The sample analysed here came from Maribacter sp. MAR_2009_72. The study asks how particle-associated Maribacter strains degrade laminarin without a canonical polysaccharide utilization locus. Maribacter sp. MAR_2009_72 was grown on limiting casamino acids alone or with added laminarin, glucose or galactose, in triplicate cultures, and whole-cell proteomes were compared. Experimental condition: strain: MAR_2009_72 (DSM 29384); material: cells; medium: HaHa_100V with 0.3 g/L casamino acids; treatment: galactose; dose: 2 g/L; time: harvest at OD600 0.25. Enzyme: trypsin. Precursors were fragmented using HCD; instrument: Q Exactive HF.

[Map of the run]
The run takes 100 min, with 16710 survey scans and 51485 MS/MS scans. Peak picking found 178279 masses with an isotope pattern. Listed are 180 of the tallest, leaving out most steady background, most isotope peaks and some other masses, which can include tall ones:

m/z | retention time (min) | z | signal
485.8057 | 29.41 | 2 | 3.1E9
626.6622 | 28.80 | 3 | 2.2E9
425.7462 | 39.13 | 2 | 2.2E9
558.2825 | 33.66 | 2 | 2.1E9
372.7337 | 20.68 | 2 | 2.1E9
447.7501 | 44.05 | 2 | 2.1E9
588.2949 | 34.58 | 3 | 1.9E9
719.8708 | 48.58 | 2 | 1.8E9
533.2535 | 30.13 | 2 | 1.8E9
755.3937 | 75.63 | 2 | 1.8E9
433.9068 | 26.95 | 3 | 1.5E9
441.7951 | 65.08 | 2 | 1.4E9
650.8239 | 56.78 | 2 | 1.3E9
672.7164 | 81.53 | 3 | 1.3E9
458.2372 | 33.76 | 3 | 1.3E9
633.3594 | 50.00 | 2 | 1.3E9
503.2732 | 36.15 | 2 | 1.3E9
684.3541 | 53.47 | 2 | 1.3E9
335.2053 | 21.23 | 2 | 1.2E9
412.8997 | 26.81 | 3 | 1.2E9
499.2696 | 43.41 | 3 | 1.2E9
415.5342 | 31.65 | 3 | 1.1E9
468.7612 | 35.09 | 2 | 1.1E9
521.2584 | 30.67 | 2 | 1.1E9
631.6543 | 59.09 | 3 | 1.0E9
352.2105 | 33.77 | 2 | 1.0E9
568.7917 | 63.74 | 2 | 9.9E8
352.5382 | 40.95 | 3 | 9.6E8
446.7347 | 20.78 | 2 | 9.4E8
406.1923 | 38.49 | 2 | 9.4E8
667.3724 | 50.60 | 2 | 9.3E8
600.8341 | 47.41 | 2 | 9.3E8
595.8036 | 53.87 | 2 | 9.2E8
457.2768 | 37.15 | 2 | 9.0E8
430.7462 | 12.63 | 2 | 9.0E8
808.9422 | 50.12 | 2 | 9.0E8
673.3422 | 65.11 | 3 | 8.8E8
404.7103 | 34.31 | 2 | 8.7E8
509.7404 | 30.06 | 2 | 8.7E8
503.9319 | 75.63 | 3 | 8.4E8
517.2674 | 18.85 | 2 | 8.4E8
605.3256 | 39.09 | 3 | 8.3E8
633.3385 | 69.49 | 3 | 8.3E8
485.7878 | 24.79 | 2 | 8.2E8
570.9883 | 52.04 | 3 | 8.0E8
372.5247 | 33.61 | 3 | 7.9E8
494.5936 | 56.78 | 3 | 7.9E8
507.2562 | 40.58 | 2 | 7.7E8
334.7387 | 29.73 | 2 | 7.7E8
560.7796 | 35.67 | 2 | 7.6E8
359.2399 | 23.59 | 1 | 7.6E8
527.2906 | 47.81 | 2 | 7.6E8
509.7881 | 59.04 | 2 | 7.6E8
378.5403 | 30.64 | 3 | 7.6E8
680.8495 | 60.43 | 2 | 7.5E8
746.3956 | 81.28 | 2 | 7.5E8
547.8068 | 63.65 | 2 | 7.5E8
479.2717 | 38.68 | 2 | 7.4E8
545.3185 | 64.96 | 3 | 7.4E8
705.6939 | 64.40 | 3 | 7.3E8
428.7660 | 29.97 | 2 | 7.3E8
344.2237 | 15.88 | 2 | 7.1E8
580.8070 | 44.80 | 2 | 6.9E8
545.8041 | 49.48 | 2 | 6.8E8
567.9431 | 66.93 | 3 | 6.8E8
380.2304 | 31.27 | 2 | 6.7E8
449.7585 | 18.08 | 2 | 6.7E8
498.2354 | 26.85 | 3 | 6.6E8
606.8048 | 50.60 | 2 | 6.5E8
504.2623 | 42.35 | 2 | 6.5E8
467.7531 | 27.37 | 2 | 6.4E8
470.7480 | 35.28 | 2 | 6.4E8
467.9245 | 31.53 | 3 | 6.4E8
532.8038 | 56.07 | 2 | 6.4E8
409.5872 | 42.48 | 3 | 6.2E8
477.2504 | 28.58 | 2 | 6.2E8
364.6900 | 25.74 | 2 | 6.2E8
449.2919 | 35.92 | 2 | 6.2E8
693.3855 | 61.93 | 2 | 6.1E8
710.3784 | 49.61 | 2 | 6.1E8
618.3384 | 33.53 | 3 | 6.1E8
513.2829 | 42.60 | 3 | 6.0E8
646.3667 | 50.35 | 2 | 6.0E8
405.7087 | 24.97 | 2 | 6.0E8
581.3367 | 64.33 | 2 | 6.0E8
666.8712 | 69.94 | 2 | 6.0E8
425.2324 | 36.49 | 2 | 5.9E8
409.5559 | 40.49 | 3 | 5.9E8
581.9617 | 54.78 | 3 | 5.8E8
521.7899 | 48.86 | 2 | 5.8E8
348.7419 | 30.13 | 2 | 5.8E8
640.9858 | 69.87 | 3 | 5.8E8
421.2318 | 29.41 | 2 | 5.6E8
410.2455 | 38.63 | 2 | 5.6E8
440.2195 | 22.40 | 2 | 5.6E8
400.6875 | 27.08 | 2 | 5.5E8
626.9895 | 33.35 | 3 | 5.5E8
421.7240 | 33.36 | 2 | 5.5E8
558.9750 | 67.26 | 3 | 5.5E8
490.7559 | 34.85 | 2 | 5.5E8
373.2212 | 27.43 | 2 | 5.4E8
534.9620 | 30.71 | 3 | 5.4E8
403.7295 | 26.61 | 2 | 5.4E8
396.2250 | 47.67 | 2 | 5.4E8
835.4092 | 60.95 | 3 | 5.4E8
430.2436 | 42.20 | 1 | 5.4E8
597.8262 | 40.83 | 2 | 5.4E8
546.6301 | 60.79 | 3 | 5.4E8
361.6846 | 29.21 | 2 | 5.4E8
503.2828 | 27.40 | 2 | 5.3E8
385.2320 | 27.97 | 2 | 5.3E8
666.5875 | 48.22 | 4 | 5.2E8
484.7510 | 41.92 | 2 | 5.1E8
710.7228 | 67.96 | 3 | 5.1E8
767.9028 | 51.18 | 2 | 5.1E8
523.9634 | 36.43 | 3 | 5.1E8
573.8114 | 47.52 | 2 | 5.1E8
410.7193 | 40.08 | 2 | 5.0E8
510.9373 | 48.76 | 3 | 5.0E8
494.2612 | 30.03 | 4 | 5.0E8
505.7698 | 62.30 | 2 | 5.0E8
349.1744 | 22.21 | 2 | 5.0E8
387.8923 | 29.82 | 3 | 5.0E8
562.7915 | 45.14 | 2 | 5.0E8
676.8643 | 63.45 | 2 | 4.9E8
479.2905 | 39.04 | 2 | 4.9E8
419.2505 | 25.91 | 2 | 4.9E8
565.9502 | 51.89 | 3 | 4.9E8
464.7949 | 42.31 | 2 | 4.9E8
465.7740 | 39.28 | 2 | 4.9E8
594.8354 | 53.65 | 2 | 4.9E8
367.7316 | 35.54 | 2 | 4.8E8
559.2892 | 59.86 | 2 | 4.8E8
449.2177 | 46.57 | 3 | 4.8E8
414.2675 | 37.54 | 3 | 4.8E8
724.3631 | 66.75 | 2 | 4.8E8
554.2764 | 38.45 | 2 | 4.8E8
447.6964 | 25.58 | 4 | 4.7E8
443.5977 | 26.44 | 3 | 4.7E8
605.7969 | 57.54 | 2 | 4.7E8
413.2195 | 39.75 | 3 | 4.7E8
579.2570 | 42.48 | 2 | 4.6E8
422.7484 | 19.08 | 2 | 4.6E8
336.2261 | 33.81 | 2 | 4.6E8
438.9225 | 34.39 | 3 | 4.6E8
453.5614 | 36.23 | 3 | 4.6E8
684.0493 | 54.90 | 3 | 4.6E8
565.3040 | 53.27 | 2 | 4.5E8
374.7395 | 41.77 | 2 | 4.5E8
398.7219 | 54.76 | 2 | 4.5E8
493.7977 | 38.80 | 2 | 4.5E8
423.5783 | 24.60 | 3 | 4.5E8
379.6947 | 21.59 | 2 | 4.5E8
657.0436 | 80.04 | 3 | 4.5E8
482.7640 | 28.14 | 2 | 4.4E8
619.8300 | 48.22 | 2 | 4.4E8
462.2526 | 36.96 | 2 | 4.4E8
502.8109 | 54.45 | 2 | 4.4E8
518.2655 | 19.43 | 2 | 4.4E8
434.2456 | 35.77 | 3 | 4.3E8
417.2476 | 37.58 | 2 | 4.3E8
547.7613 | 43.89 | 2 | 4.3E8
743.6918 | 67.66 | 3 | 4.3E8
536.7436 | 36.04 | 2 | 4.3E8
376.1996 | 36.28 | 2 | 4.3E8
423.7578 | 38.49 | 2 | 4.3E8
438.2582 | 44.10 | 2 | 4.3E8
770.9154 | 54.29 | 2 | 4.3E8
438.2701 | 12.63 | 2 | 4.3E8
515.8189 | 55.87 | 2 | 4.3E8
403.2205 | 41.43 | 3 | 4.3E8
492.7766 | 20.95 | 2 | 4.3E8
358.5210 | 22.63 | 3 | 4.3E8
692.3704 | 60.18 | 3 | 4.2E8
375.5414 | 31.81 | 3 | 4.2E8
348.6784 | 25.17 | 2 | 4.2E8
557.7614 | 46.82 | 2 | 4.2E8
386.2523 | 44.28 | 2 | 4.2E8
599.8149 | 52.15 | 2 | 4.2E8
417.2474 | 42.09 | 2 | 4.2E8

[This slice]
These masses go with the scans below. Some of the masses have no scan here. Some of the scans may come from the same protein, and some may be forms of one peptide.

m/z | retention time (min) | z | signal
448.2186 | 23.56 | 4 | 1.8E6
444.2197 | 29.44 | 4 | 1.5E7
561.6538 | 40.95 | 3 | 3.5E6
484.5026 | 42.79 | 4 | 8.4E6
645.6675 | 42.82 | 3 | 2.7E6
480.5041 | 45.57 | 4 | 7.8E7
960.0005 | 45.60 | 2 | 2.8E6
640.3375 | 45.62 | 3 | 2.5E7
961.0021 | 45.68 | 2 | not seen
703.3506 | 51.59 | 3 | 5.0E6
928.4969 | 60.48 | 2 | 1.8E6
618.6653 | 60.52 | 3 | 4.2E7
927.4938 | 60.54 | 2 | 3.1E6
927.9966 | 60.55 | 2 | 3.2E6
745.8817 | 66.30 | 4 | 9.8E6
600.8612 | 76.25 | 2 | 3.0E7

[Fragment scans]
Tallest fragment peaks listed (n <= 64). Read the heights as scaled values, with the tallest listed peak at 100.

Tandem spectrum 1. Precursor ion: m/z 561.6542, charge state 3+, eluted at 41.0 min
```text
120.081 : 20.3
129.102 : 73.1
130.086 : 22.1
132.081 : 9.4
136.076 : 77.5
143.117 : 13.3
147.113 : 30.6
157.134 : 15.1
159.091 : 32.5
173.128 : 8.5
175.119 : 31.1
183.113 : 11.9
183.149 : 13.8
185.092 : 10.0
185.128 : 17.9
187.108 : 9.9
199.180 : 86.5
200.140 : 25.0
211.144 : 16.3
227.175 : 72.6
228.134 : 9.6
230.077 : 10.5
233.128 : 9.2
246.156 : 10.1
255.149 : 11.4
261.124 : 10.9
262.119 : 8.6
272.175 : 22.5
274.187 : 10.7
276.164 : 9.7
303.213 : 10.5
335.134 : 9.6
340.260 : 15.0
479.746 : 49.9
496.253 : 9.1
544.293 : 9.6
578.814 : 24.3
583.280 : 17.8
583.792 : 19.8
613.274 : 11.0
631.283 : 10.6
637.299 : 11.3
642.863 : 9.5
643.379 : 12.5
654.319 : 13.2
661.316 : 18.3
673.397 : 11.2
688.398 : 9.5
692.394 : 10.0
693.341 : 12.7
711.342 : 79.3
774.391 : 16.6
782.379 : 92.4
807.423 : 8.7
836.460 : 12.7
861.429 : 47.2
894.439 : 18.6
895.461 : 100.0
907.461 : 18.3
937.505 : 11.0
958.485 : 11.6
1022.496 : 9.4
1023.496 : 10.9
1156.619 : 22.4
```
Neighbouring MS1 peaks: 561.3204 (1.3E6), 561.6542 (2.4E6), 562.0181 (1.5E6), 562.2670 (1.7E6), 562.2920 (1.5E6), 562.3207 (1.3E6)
Peptide candidates:
1. WLVKPELEKDNALK (0.90)
Fragment annotation: y1-H2O = 129.102, imm(W) = 159.091, y1 = 147.113, y10 2+ = 578.814, a2 = 272.175, y10 = 1156.619, y1-NH3 = 130.086, y12 2+ = 692.394, y6 = 688.398, y11 2+ = 642.863
Likely also present: LIIAGASAYSR (2+, m/z 561.32): y1 = 175.119, b2 = 227.175, b3 = 340.260, y4 = 496.253, y5 = 583.280, y6 = 654.319, y7 = 711.342, y8 = 782.379, y9 = 895.461

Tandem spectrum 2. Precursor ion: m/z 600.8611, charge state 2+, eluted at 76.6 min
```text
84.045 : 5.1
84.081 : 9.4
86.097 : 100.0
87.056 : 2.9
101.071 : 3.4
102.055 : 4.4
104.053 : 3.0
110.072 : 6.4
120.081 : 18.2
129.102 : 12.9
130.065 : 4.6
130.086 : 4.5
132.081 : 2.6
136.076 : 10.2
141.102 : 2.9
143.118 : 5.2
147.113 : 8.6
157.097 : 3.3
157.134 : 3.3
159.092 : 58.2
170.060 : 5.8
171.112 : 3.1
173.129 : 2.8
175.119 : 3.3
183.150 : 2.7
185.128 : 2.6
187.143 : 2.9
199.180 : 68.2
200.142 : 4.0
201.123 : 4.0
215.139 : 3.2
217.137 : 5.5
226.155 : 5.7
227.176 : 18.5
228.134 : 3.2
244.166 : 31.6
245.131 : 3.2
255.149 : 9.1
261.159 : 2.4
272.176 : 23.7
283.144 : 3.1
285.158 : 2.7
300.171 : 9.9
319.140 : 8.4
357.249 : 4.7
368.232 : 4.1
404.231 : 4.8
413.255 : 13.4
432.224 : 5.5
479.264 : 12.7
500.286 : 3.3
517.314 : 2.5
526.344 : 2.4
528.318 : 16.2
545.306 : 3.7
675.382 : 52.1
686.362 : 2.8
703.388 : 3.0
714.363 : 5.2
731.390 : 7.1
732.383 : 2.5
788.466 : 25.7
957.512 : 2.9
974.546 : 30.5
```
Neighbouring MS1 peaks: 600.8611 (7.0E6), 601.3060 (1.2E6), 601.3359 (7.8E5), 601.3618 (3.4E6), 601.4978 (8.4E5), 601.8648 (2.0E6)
Peptide candidates:
1. LIWLFGNLPK (0.99)
Fragment annotation: imm(L/I) = 86.097, a2 = 199.180, imm(W) = 159.092, y6 = 675.382, y2 = 244.166, y8 = 974.546, y7 = 788.466, IW-CO internal = 272.176, b2 = 227.176, imm(F) = 120.081, y5 = 528.318, b3 = 413.255, y1-H2O = 129.102, y8-NH3 2+ = 479.264, IW internal = 300.171, imm(K-NH3) = 84.081, y1 = 147.113, FGN internal = 319.140, y2-H2O = 226.155, LFGN internal = 432.224, y3 = 357.249, y1-NH3 = 130.086, NL internal = 228.134, imm(N) = 87.056, y8-NH3 = 957.512, GNL internal = 285.158, LF internal = 261.159, b4 = 526.344

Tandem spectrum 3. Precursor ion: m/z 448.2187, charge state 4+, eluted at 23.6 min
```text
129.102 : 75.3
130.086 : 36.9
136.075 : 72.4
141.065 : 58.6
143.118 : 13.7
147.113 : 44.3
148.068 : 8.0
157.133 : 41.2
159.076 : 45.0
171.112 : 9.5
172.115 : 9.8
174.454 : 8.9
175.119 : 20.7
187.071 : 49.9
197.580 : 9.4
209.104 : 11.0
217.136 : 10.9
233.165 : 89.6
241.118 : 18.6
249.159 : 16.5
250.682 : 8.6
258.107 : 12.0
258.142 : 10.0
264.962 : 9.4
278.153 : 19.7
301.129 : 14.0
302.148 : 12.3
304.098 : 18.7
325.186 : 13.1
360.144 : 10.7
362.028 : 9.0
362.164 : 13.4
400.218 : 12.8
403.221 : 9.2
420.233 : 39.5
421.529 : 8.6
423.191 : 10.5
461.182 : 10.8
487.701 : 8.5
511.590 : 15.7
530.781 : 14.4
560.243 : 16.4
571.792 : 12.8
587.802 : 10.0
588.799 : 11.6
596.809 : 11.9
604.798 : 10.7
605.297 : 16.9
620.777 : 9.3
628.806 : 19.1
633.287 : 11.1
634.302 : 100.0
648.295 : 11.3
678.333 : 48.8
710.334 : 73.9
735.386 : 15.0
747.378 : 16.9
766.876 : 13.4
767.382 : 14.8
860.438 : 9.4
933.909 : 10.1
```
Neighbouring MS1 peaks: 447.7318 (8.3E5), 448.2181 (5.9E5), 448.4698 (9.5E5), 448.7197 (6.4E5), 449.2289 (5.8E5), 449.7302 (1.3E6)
Peptide candidates:
1. ADALYDRPTVQHM[Oxidation]EK (0.99)
Fragment annotation: y1-H2O = 129.102, y11 2+ = 710.334, imm(Y) = 136.075, b2 = 187.071, y11-CH4SO 2+ = 678.333, a2 = 159.076, y1 = 147.113, y1-NH3 = 130.086, y10 2+ = 628.806, y4 = 560.243, y12 3+ = 511.590, y12 2+ isotope = 767.382, y12 2+ = 766.876, b3 = 258.107, y10-CH4SO 2+ = 596.809, y3 = 423.191, y2-H2O = 258.142

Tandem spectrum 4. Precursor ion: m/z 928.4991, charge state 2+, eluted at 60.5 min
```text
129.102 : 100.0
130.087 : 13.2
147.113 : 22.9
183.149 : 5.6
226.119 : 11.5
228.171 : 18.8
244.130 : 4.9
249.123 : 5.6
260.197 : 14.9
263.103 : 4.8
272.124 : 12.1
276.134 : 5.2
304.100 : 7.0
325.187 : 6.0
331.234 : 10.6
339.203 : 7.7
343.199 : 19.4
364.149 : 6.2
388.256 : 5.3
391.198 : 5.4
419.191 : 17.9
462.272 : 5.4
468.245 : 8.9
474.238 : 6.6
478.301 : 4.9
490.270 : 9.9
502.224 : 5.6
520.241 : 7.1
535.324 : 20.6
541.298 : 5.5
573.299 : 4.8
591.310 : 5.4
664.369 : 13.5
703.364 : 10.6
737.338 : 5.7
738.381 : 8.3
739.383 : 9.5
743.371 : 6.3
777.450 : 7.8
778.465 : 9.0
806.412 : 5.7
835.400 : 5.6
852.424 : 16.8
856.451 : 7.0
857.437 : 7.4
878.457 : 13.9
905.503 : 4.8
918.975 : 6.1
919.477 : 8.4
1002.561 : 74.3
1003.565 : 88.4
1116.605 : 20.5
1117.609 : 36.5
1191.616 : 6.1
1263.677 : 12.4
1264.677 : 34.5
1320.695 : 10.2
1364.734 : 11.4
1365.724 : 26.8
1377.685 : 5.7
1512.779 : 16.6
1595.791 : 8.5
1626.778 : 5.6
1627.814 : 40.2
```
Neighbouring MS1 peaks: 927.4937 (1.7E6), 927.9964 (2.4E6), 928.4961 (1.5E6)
Peptide candidates:
1. VKDFTFNPQLEGFAIK isolated at M+2 (0.95)
Fragment annotation: y1-H2O = 129.102, y9 isotope = 1003.565, y9 = 1002.561, y10 isotope = 1117.609, y11 isotope = 1264.677, y1 = 147.113, y5 = 535.324, y10 = 1116.605, b3 = 343.199, b2 = 228.171, b7 = 852.424, y2 = 260.197, y6 = 664.369, y1-NH3 = 130.087, y11 = 1263.677, y12 = 1364.734, y3 = 331.234, b4 = 490.270, b6 isotope = 739.383, PQLE internal = 468.245, parent-NH3 2+ isotope = 919.477, b6 = 738.381, y7 = 777.450, PQL internal = 339.203, DFT internal = 364.149, parent-NH3 2+ = 918.975, b3-H2O = 325.187, b7-NH3 = 835.400, b5 = 591.310, a4 = 462.272, KDF internal = 391.198, GFA internal = 276.134, y4 = 478.301, b5-H2O = 573.299, y8 = 905.503

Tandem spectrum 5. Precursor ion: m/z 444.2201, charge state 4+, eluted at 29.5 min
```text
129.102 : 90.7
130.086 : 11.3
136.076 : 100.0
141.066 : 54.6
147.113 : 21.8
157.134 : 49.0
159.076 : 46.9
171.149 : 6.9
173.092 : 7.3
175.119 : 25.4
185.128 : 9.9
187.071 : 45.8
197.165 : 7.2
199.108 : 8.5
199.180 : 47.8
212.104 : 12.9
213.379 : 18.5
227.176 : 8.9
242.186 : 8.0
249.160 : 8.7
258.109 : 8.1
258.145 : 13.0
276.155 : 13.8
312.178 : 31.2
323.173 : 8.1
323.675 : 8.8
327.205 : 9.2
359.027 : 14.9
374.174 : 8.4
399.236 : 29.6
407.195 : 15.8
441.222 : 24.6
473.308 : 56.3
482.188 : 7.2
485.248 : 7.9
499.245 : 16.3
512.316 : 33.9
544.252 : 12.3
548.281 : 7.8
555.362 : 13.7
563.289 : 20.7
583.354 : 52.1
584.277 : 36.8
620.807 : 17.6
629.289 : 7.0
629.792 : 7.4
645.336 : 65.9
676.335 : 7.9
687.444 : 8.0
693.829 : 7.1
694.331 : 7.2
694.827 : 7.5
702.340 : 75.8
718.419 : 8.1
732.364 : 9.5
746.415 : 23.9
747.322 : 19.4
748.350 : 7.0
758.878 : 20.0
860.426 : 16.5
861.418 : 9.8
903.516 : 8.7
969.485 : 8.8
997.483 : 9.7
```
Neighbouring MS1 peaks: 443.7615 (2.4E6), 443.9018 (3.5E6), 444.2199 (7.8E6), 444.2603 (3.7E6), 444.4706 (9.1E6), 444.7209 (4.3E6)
Compared with scan 3, this peptide measures about 15.99 Da lighter. Recurring here: scan 3's b2, b3 and y1. Shifted by that mass, divided by the ion's charge: that scan's y3 to 407.195, y4 to 544.252, y10 2+ to 620.807, y11 2+ to 702.340, y12 2+ to 758.878.
Peptide candidates:
1. ADALYDRPTVQHMEK (0.99)
Fragment annotation: imm(Y) = 136.076, y1-H2O = 129.102, y11 2+ = 702.340, a2 = 159.076, b2 = 187.071, y1 = 147.113, y9 2+ = 563.289, y12 2+ = 758.878, y10 2+ = 620.807, y3 = 407.195, y2 = 276.155, y2-H2O = 258.145, y4 = 544.252, y1-NH3 = 130.086, y8 = 969.485, b3 = 258.109, y8 2+ = 485.248, LYDR internal = 548.281, PTVQHM internal = 694.331, y11-NH3 2+ = 693.829

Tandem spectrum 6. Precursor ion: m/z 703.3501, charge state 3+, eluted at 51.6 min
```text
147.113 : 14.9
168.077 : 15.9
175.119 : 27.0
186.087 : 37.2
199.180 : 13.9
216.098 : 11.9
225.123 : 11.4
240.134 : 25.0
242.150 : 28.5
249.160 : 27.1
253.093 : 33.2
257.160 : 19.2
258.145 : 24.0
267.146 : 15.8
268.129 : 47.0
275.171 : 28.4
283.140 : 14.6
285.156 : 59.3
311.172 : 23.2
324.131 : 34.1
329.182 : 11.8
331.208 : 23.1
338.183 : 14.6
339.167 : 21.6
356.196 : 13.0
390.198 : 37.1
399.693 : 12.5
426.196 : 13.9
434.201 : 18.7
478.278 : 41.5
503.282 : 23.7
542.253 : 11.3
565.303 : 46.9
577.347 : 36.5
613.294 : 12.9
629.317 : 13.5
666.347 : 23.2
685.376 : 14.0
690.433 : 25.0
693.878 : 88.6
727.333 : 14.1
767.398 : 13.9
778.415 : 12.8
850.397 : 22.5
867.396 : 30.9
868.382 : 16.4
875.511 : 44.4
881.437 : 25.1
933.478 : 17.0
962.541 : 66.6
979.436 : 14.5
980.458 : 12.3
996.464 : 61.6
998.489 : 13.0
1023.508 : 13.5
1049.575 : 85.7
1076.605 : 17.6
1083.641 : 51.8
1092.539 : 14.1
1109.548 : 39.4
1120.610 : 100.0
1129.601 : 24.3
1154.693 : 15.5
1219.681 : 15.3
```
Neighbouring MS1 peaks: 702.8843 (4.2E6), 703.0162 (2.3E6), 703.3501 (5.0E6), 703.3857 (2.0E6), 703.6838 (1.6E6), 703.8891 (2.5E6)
Peptide candidates:
1. IQNDAANASLIDNTYIDQK isolated at M+1 (0.99)
Fragment annotation: y8 = 996.464, y9 = 1109.548, y3 = 390.198, b9-H2O = 867.396, b2 = 242.150, y2 = 275.171, y7 = 881.437, y2-NH3 = 258.145, y4 = 503.282, y5 = 666.347, b3-NH3 = 339.167, y2-H2O = 257.160, b9-NH3 = 868.382, y1 = 147.113, b3-H2O = 338.183, y8-NH3 = 979.436, b7 = 727.333, y6 = 767.398, b3 = 356.196, b10 = 998.489, b6 = 613.294, b2-NH3 = 225.123, b5 = 542.253

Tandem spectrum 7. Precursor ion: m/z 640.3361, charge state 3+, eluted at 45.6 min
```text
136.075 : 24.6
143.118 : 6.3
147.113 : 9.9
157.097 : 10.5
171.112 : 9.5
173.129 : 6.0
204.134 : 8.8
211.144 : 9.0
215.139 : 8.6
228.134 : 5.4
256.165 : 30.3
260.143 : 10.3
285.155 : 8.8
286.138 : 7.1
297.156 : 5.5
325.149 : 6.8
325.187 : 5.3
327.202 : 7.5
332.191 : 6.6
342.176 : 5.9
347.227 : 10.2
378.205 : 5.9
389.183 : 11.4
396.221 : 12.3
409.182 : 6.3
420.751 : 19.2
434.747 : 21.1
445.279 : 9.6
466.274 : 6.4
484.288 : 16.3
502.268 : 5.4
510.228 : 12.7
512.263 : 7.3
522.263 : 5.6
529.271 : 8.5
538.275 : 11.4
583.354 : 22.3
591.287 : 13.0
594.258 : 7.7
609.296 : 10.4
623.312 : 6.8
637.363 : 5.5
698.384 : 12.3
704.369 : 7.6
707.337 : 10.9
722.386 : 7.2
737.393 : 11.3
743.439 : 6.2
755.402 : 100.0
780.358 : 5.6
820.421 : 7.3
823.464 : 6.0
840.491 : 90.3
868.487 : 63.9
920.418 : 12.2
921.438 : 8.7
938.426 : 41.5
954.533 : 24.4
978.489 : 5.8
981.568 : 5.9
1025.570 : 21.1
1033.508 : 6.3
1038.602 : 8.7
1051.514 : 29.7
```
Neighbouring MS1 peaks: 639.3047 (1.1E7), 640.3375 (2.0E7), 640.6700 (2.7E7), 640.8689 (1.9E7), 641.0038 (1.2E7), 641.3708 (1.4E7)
Peptide candidates:
1. MKEIYDTGIIGDVHTVK (0.99)
Fragment annotation: y7 = 755.402, y8 = 868.487, b8 = 938.426, b9 = 1051.514, imm(Y) = 136.075, y5 = 583.354, y8 2+ = 434.747, y4 = 484.288, y6 = 698.384, b8-H2O = 920.418, b3 = 389.183, y7-H2O = 737.393, b2 = 260.143, y3 = 347.227, y1 = 147.113, GI internal = 171.112, y10 = 1038.602, IGD internal = 286.138, y4-H2O = 466.274, b9-H2O = 1033.508, GI-CO internal = 143.118, GDVH internal = 409.182, y9 = 981.568, y7 2+ = 378.205, b6 = 780.358, b4 = 502.268
Likely also present: GVVANPGQLLQGK (2+, m/z 640.87): b2 = 157.097, y2 = 204.134, b3 = 256.165, b4 = 327.202, y3 = 332.191, y4 = 445.279, y7 = 743.439, y8 = 840.491, y9 = 954.533, y10 = 1025.570

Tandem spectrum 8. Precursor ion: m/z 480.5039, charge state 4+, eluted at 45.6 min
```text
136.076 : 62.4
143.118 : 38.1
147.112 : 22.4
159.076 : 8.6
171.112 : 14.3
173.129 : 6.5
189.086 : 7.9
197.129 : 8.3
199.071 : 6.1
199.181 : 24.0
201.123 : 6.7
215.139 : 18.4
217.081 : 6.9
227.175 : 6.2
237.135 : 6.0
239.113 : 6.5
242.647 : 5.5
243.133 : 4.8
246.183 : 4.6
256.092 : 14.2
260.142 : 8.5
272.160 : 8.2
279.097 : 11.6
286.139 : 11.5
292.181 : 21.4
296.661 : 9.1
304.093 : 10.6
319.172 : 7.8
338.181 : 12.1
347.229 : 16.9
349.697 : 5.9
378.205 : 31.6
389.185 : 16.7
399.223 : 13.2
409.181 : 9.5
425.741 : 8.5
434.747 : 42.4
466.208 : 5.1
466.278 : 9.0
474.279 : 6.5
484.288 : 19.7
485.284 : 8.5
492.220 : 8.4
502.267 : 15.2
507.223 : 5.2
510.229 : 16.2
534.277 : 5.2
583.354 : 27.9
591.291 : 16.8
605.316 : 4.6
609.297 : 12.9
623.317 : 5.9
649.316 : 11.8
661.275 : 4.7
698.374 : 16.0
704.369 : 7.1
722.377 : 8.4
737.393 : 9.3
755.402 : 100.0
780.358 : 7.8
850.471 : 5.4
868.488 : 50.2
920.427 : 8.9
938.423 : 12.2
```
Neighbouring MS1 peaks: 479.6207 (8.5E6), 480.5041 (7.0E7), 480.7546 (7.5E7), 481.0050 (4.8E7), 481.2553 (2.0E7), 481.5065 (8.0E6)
The same neutral mass as scan 7, at another charge and at about the same time. Shared peaks include scan 7's y3, y4, y5, y6, y7, y7 2+, y8 and y8 2+.
Peptide candidates:
1. MKEIYDTGIIGDVHTVK (0.99)
Fragment annotation: y7 = 755.402, imm(Y) = 136.076, y8 = 868.488, y8 2+ = 434.747, GI-CO internal = 143.118, y7 2+ = 378.205, y5 = 583.354, II-CO internal = 199.181, y1 = 147.112, y5 2+ = 292.181, y4 = 484.288, EI-CO internal = 215.139, y3 = 347.229, b3 = 389.185, y6 = 698.374, b4 = 502.267, GI internal = 171.112, IIGD internal = 399.223, b8 = 938.423, VHT internal = 338.181, YD internal = 279.097, IGD internal = 286.139, GDVH internal = 409.181, y7-H2O = 737.393, y4-H2O = 466.278, b8-H2O = 920.427, TG internal = 159.076, b2 = 260.142, y8-H2O 2+ = 425.741, TGI internal = 272.160, DT-CO internal = 189.086, b6 = 780.358, DT internal = 217.081, TV internal = 201.123, HT internal = 239.113, TV-CO internal = 173.129, II internal = 227.175, DT-H2O internal = 199.071, VH internal = 237.135, y6 2+ = 349.697, y4 2+ = 242.647, y8-H2O = 850.471, EI internal = 243.133, y2 = 246.183

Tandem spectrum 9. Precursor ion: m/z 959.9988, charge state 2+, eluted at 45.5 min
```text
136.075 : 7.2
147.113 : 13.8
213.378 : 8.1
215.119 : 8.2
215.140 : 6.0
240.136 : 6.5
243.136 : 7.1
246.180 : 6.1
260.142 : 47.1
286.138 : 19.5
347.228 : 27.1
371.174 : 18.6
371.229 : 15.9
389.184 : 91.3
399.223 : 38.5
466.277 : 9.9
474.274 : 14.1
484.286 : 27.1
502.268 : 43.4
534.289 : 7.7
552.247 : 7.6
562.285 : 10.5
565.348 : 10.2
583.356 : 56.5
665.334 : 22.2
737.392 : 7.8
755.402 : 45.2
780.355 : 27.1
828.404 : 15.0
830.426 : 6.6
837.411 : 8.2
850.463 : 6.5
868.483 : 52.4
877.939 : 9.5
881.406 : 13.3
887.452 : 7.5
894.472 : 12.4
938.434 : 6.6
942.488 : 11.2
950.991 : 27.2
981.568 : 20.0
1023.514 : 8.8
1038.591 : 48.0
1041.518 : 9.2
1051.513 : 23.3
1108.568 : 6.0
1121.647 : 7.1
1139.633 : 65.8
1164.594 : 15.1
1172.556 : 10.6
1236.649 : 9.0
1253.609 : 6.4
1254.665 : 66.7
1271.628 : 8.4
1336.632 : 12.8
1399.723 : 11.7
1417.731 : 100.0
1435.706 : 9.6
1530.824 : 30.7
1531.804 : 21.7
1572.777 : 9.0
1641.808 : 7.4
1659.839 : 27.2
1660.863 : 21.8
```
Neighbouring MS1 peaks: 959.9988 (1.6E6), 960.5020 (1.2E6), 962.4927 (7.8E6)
The same neutral mass as scan 7, in a different charge state and at about the same time. Shared peaks include scan 7's y1, y3, y4, y5, y7, y8, y9 and y10.
Peptide candidates:
1. MKEIYDTGIIGDVHTVK (0.99)
Fragment annotation: y13 = 1417.731, b3 = 389.184, y12 = 1254.665, y11 = 1139.633, y5 = 583.356, y8 = 868.483, y10 = 1038.591, b2 = 260.142, y7 = 755.402, b4 = 502.268, IIGD internal = 399.223, y14 = 1530.824, y15 = 1659.839, parent-H2O 2+ = 950.991, y3 = 347.228, b6 = 780.355, y4 = 484.286, b9 = 1051.513, b5 = 665.334, y9 = 981.568, IGD internal = 286.138, b3-H2O = 371.174, KEI internal = 371.229, b10 = 1164.594, b15-H2O 2+ = 828.404, a4 = 474.274, y1 = 147.113, b7 = 881.406, b12 = 1336.632, y16 2+ = 894.472, y13-H2O = 1399.723, y5-H2O = 565.348, y4-H2O = 466.277, b13 = 1435.706, b16-H2O 2+ = 877.939, b14 = 1572.777, y12-H2O = 1236.649, a9 = 1023.514, b15 2+ = 837.411, y7-H2O = 737.392, KEIY internal = 534.289, imm(Y) = 136.075, y15 2+ = 830.426, b8 = 938.434, y8-H2O = 850.463, y2 = 246.180

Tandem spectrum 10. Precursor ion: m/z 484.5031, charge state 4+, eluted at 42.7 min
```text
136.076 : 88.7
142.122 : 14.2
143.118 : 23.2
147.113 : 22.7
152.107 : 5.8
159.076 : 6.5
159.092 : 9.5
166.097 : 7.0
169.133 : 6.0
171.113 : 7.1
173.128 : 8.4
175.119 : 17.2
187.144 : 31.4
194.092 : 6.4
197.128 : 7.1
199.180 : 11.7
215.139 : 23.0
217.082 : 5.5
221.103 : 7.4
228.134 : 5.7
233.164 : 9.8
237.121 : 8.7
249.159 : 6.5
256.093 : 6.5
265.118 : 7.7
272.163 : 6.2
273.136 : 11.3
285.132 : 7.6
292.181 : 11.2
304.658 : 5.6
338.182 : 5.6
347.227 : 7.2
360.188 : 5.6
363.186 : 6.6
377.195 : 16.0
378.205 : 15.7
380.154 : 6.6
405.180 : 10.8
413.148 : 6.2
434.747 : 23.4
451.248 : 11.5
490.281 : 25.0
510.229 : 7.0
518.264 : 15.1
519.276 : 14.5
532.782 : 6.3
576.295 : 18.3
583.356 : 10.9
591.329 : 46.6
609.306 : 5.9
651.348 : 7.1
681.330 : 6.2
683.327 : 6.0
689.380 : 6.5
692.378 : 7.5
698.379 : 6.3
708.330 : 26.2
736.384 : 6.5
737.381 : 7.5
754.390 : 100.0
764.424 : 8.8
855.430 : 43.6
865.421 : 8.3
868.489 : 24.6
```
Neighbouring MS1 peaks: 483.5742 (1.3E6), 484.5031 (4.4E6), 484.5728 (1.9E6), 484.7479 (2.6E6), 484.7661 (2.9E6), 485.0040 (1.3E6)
Relative to scan 8, this peptide measures about 16.00 Da heavier. Recurring here: that scan's y1, y3, y5, y5 2+, y6, y7 2+, y8 and y8 2+. Shifted by that mass: that scan's b3 to 405.180, b4 to 518.264.
Peptide candidates:
1. M[Oxidation]KEIYDTGIIGDVHTVK (0.99)
Fragment annotation: imm(Y) = 136.076, y8 = 868.489, y8 2+ = 434.747, y1 = 147.113, y7 2+ = 378.205, b4 = 518.264, y5 2+ = 292.181, y5 = 583.356, b3 = 405.180, y3 = 347.227, y6 = 698.379, TGI internal = 272.163, b5 = 681.330, VHT internal = 338.182
Likely also present: LTYTLAMR (2+, m/z 484.77): y1 = 175.119, b2 = 215.139, y3 = 377.195, y4 = 490.281, y5 = 591.329, y6 = 754.390

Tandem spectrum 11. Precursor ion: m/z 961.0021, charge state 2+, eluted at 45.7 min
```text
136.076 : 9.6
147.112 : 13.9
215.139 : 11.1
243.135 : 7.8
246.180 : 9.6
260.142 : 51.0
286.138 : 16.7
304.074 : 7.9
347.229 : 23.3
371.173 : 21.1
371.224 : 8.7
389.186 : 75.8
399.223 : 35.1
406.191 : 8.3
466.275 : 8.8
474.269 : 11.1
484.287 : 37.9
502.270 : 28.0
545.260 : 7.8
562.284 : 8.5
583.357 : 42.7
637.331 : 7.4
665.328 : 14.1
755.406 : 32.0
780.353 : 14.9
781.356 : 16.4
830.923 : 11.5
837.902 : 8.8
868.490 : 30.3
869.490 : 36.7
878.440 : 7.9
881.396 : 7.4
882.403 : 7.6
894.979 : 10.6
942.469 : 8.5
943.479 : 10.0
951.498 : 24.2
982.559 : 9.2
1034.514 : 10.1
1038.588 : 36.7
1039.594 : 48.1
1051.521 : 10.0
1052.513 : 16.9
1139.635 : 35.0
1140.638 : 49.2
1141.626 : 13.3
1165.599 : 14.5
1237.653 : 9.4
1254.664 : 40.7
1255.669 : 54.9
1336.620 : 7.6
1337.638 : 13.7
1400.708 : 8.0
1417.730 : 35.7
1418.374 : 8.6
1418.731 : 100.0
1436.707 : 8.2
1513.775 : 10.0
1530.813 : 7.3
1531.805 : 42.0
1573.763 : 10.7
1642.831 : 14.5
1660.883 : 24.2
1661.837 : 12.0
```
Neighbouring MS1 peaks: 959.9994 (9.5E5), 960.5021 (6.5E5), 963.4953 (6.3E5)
Peptide candidates:
1. MKEIYDTGIIGDVHTVK isolated at M+2 (0.99)
Fragment annotation: y13 isotope = 1418.731, b3 = 389.186, y12 isotope = 1255.669, b2 = 260.142, y11 isotope = 1140.638, y10 isotope = 1039.594, y5 = 583.357, y14 isotope = 1531.805, y12 = 1254.664, y4 = 484.287, y8 isotope = 869.490, y10 = 1038.588, y13 = 1417.730, IIGD internal = 399.223, y11 = 1139.635, y7 = 755.406, y8 = 868.490, b4 = 502.270, parent-NH3 2+ = 951.498, y3 = 347.229, b3-H2O = 371.173, IGD internal = 286.138, b6 isotope = 781.356, b6 = 780.353, y15-NH3 = 1642.831, b5 = 665.328, y1 = 147.112, EI-CO internal = 215.139, b9 = 1051.521, y14-NH3 = 1513.775, y2 = 246.180, imm(Y) = 136.076, y12-NH3 = 1237.653, y4-H2O = 466.275, y13-NH3 = 1400.708, b16-NH3 2+ = 878.440, EI internal = 243.135, b7 isotope = 882.403, b12 = 1336.620, b7 = 881.396, y14 = 1530.813

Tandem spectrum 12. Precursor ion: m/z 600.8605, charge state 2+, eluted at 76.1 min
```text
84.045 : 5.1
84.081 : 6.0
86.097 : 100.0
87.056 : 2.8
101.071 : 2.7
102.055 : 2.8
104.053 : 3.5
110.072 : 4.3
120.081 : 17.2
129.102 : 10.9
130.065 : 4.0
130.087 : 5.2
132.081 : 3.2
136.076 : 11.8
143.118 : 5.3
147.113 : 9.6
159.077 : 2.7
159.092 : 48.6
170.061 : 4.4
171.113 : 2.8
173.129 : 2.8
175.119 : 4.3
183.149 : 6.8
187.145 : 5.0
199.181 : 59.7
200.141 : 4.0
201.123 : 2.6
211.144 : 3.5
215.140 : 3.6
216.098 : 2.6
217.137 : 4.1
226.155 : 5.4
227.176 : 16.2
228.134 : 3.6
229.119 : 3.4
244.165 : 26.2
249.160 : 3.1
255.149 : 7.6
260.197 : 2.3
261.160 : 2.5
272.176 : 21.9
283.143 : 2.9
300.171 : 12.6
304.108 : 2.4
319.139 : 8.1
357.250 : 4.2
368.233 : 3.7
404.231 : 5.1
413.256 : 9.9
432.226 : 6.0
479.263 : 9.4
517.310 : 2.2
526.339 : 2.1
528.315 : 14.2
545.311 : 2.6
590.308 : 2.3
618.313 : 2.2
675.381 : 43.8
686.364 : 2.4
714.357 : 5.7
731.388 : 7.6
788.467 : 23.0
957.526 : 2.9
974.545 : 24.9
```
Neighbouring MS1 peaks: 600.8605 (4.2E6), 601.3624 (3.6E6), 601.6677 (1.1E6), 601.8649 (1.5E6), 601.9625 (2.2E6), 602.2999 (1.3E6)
Same precursor as scan 2. Shared peaks include that scan's b4, y1, y2, y3, y5, y6, y7 and y8.
Peptide candidates:
1. LIWLFGNLPK (0.99)
Fragment annotation: imm(L/I) = 86.097, a2 = 199.181, imm(W) = 159.092, y6 = 675.381, y2 = 244.165, y8 = 974.545, y7 = 788.467, IW-CO internal = 272.176, imm(F) = 120.081, b2 = 227.176, y5 = 528.315, IW internal = 300.171, y1-H2O = 129.102, b3 = 413.256, y1 = 147.113, y8-NH3 2+ = 479.263, FGN internal = 319.139, LP-CO internal = 183.149, imm(K-NH3) = 84.081, LFGN internal = 432.226, y2-H2O = 226.155, y1-NH3 = 130.087, y3 = 357.250, NL-CO internal = 200.141, NL internal = 228.134, LP internal = 211.144, y8-NH3 = 957.526, imm(N) = 87.056, LF internal = 261.160, b4 = 526.339

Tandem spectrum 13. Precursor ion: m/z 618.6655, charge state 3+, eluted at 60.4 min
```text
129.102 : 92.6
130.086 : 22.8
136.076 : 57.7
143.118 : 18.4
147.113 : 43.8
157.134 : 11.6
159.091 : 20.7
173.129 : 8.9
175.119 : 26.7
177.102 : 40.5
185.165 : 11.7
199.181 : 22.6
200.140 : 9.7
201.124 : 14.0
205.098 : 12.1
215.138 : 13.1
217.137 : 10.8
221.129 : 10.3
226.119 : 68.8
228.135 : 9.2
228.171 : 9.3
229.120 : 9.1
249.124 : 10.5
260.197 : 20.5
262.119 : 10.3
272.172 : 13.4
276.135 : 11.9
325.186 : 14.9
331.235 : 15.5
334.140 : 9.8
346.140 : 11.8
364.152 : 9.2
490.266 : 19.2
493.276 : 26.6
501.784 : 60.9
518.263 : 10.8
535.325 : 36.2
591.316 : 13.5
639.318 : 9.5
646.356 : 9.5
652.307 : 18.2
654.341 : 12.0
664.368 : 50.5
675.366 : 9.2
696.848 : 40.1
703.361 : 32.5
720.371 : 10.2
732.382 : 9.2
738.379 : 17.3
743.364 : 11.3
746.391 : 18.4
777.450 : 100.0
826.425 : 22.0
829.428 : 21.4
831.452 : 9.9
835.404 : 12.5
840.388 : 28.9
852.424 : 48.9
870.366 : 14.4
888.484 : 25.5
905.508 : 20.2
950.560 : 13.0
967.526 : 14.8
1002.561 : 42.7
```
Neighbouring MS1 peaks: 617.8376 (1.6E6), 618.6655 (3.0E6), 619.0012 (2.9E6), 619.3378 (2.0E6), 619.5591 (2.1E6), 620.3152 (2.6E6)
Peptide candidates:
1. VKDFTFNPQLEGFAIK (0.99)
Fragment annotation: y7 = 777.450, y1-H2O = 129.102, PQ internal = 226.119, y9 2+ = 501.784, y6 = 664.368, b7 = 852.424, y1 = 147.113, y9 = 1002.561, GF-CO internal = 177.102, y5 = 535.325, y9-NH3 2+ = 493.276, y8-NH3 = 888.484, y1-NH3 = 130.086, y2 = 260.197, y8 = 905.508, b4 = 490.266, b6 = 738.379, y3 = 331.235, b3-H2O = 325.186, b5 = 591.316, b7-NH3 = 835.404, GF internal = 205.098, GFA internal = 276.135, DFT-H2O internal = 346.140, FT internal = 249.124, FN internal = 262.119, FT-CO internal = 221.129, b6-H2O = 720.371, EGF internal = 334.140, y6-H2O = 646.356, b2 = 228.171, DFT internal = 364.152

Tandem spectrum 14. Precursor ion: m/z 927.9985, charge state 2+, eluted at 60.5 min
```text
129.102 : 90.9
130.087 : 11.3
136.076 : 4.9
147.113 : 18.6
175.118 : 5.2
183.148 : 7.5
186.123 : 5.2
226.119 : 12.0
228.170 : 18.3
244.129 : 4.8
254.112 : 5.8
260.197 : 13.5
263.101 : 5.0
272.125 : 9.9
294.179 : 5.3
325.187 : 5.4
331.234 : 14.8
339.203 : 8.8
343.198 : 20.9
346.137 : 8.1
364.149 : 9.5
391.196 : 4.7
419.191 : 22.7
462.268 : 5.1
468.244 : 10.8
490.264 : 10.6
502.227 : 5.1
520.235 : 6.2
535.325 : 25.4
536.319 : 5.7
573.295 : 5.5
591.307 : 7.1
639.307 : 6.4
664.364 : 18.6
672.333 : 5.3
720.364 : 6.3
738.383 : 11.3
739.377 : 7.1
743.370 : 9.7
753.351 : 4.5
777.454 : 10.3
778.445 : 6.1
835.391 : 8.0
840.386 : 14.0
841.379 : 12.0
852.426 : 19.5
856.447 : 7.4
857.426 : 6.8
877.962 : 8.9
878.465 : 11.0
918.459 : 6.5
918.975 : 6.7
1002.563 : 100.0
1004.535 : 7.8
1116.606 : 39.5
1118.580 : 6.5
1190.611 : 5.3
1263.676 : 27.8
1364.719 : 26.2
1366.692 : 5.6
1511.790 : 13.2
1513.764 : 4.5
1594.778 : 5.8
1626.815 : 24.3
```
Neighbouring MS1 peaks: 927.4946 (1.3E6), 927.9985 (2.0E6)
Peptide candidates:
1. VKDFTFNPQLEGFAIK isolated at M+1 (0.99)
Fragment annotation: y9 = 1002.563, y1-H2O = 129.102, y10 = 1116.606, y11 = 1263.676, y12 = 1364.719, y5 = 535.325, y14 = 1626.815, b3 = 343.198, b7 = 852.426, y1 = 147.113, y6 = 664.364, b2 = 228.170, y3 = 331.234, y2 = 260.197, y13 = 1511.790, PQ internal = 226.119, y1-NH3 = 130.087, b6 = 738.383, y15 2+ isotope = 878.465, PQLE internal = 468.244, b4 = 490.264, y7 = 777.454, DFT internal = 364.149, y15 2+ = 877.962, PQL internal = 339.203, DFT-H2O internal = 346.137, b7-NH3 = 835.391, b5 = 591.307, parent-NH3 2+ = 918.975, b6-H2O = 720.364, b14 = 1594.778, b5-H2O = 573.295, b3-H2O = 325.187, PQLEGF internal = 672.333, b10 = 1190.611, a4 = 462.268, DF internal = 263.101, KD internal = 244.129, KDF internal = 391.196

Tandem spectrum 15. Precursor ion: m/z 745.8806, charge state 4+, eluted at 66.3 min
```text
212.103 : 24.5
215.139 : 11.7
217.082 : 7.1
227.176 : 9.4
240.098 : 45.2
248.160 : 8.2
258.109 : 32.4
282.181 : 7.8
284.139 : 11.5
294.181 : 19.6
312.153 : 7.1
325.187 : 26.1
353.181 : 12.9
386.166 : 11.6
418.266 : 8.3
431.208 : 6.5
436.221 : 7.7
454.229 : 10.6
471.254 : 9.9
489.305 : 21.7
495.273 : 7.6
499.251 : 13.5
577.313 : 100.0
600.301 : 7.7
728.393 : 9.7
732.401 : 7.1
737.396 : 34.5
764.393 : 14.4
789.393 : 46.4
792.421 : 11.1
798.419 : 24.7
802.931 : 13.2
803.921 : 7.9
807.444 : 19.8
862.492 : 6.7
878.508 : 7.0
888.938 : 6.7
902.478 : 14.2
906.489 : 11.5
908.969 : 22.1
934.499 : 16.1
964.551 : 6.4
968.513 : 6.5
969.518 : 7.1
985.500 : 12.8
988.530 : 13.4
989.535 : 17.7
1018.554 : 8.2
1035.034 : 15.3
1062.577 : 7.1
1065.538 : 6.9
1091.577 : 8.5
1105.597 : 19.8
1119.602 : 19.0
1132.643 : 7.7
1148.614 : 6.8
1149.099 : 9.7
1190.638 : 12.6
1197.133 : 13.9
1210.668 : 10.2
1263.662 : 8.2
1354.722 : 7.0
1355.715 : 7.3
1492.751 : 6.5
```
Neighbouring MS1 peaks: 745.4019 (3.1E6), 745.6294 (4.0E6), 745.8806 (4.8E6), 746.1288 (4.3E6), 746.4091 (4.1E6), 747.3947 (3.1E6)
Peptide candidates:
1. EQITDPNLVNYRPIEASHLPDPWFK isolated at M+1 (0.90)
Fragment annotation: y4 = 577.313, y6 = 789.393, b2-H2O = 240.098, b2 = 258.109, PNL internal = 325.187, y20 3+ = 798.419, y2 = 294.181, y17 2+ = 1035.034, y7 = 902.478, y20 2+ = 1197.133, b3-H2O = 353.181, y16 2+ = 985.500, b4-H2O = 454.229, y18 2+ = 1091.577, PWF internal = 431.208

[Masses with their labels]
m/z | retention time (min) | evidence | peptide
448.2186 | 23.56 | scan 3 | ADALYDRPTVQHM[Oxidation]EK
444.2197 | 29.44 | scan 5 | ADALYDRPTVQHMEK
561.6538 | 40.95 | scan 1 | WLVKPELEKDNALK
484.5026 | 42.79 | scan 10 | M[Oxidation]KEIYDTGIIGDVHTVK
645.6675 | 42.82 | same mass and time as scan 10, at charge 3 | M[Oxidation]KEIYDTGIIGDVHTVK
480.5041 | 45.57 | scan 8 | MKEIYDTGIIGDVHTVK
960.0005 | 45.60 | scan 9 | MKEIYDTGIIGDVHTVK
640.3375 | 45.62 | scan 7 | MKEIYDTGIIGDVHTVK
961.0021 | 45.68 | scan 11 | MKEIYDTGIIGDVHTVK isolated at M+2
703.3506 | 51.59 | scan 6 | IQNDAANASLIDNTYIDQK isolated at M+1
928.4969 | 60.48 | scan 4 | VKDFTFNPQLEGFAIK isolated at M+2
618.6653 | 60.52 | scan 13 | VKDFTFNPQLEGFAIK
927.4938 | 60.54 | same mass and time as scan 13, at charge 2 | VKDFTFNPQLEGFAIK
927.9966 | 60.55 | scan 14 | VKDFTFNPQLEGFAIK isolated at M+1
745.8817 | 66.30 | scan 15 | EQITDPNLVNYRPIEASHLPDPWFK isolated at M+1
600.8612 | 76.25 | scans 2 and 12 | LIWLFGNLPK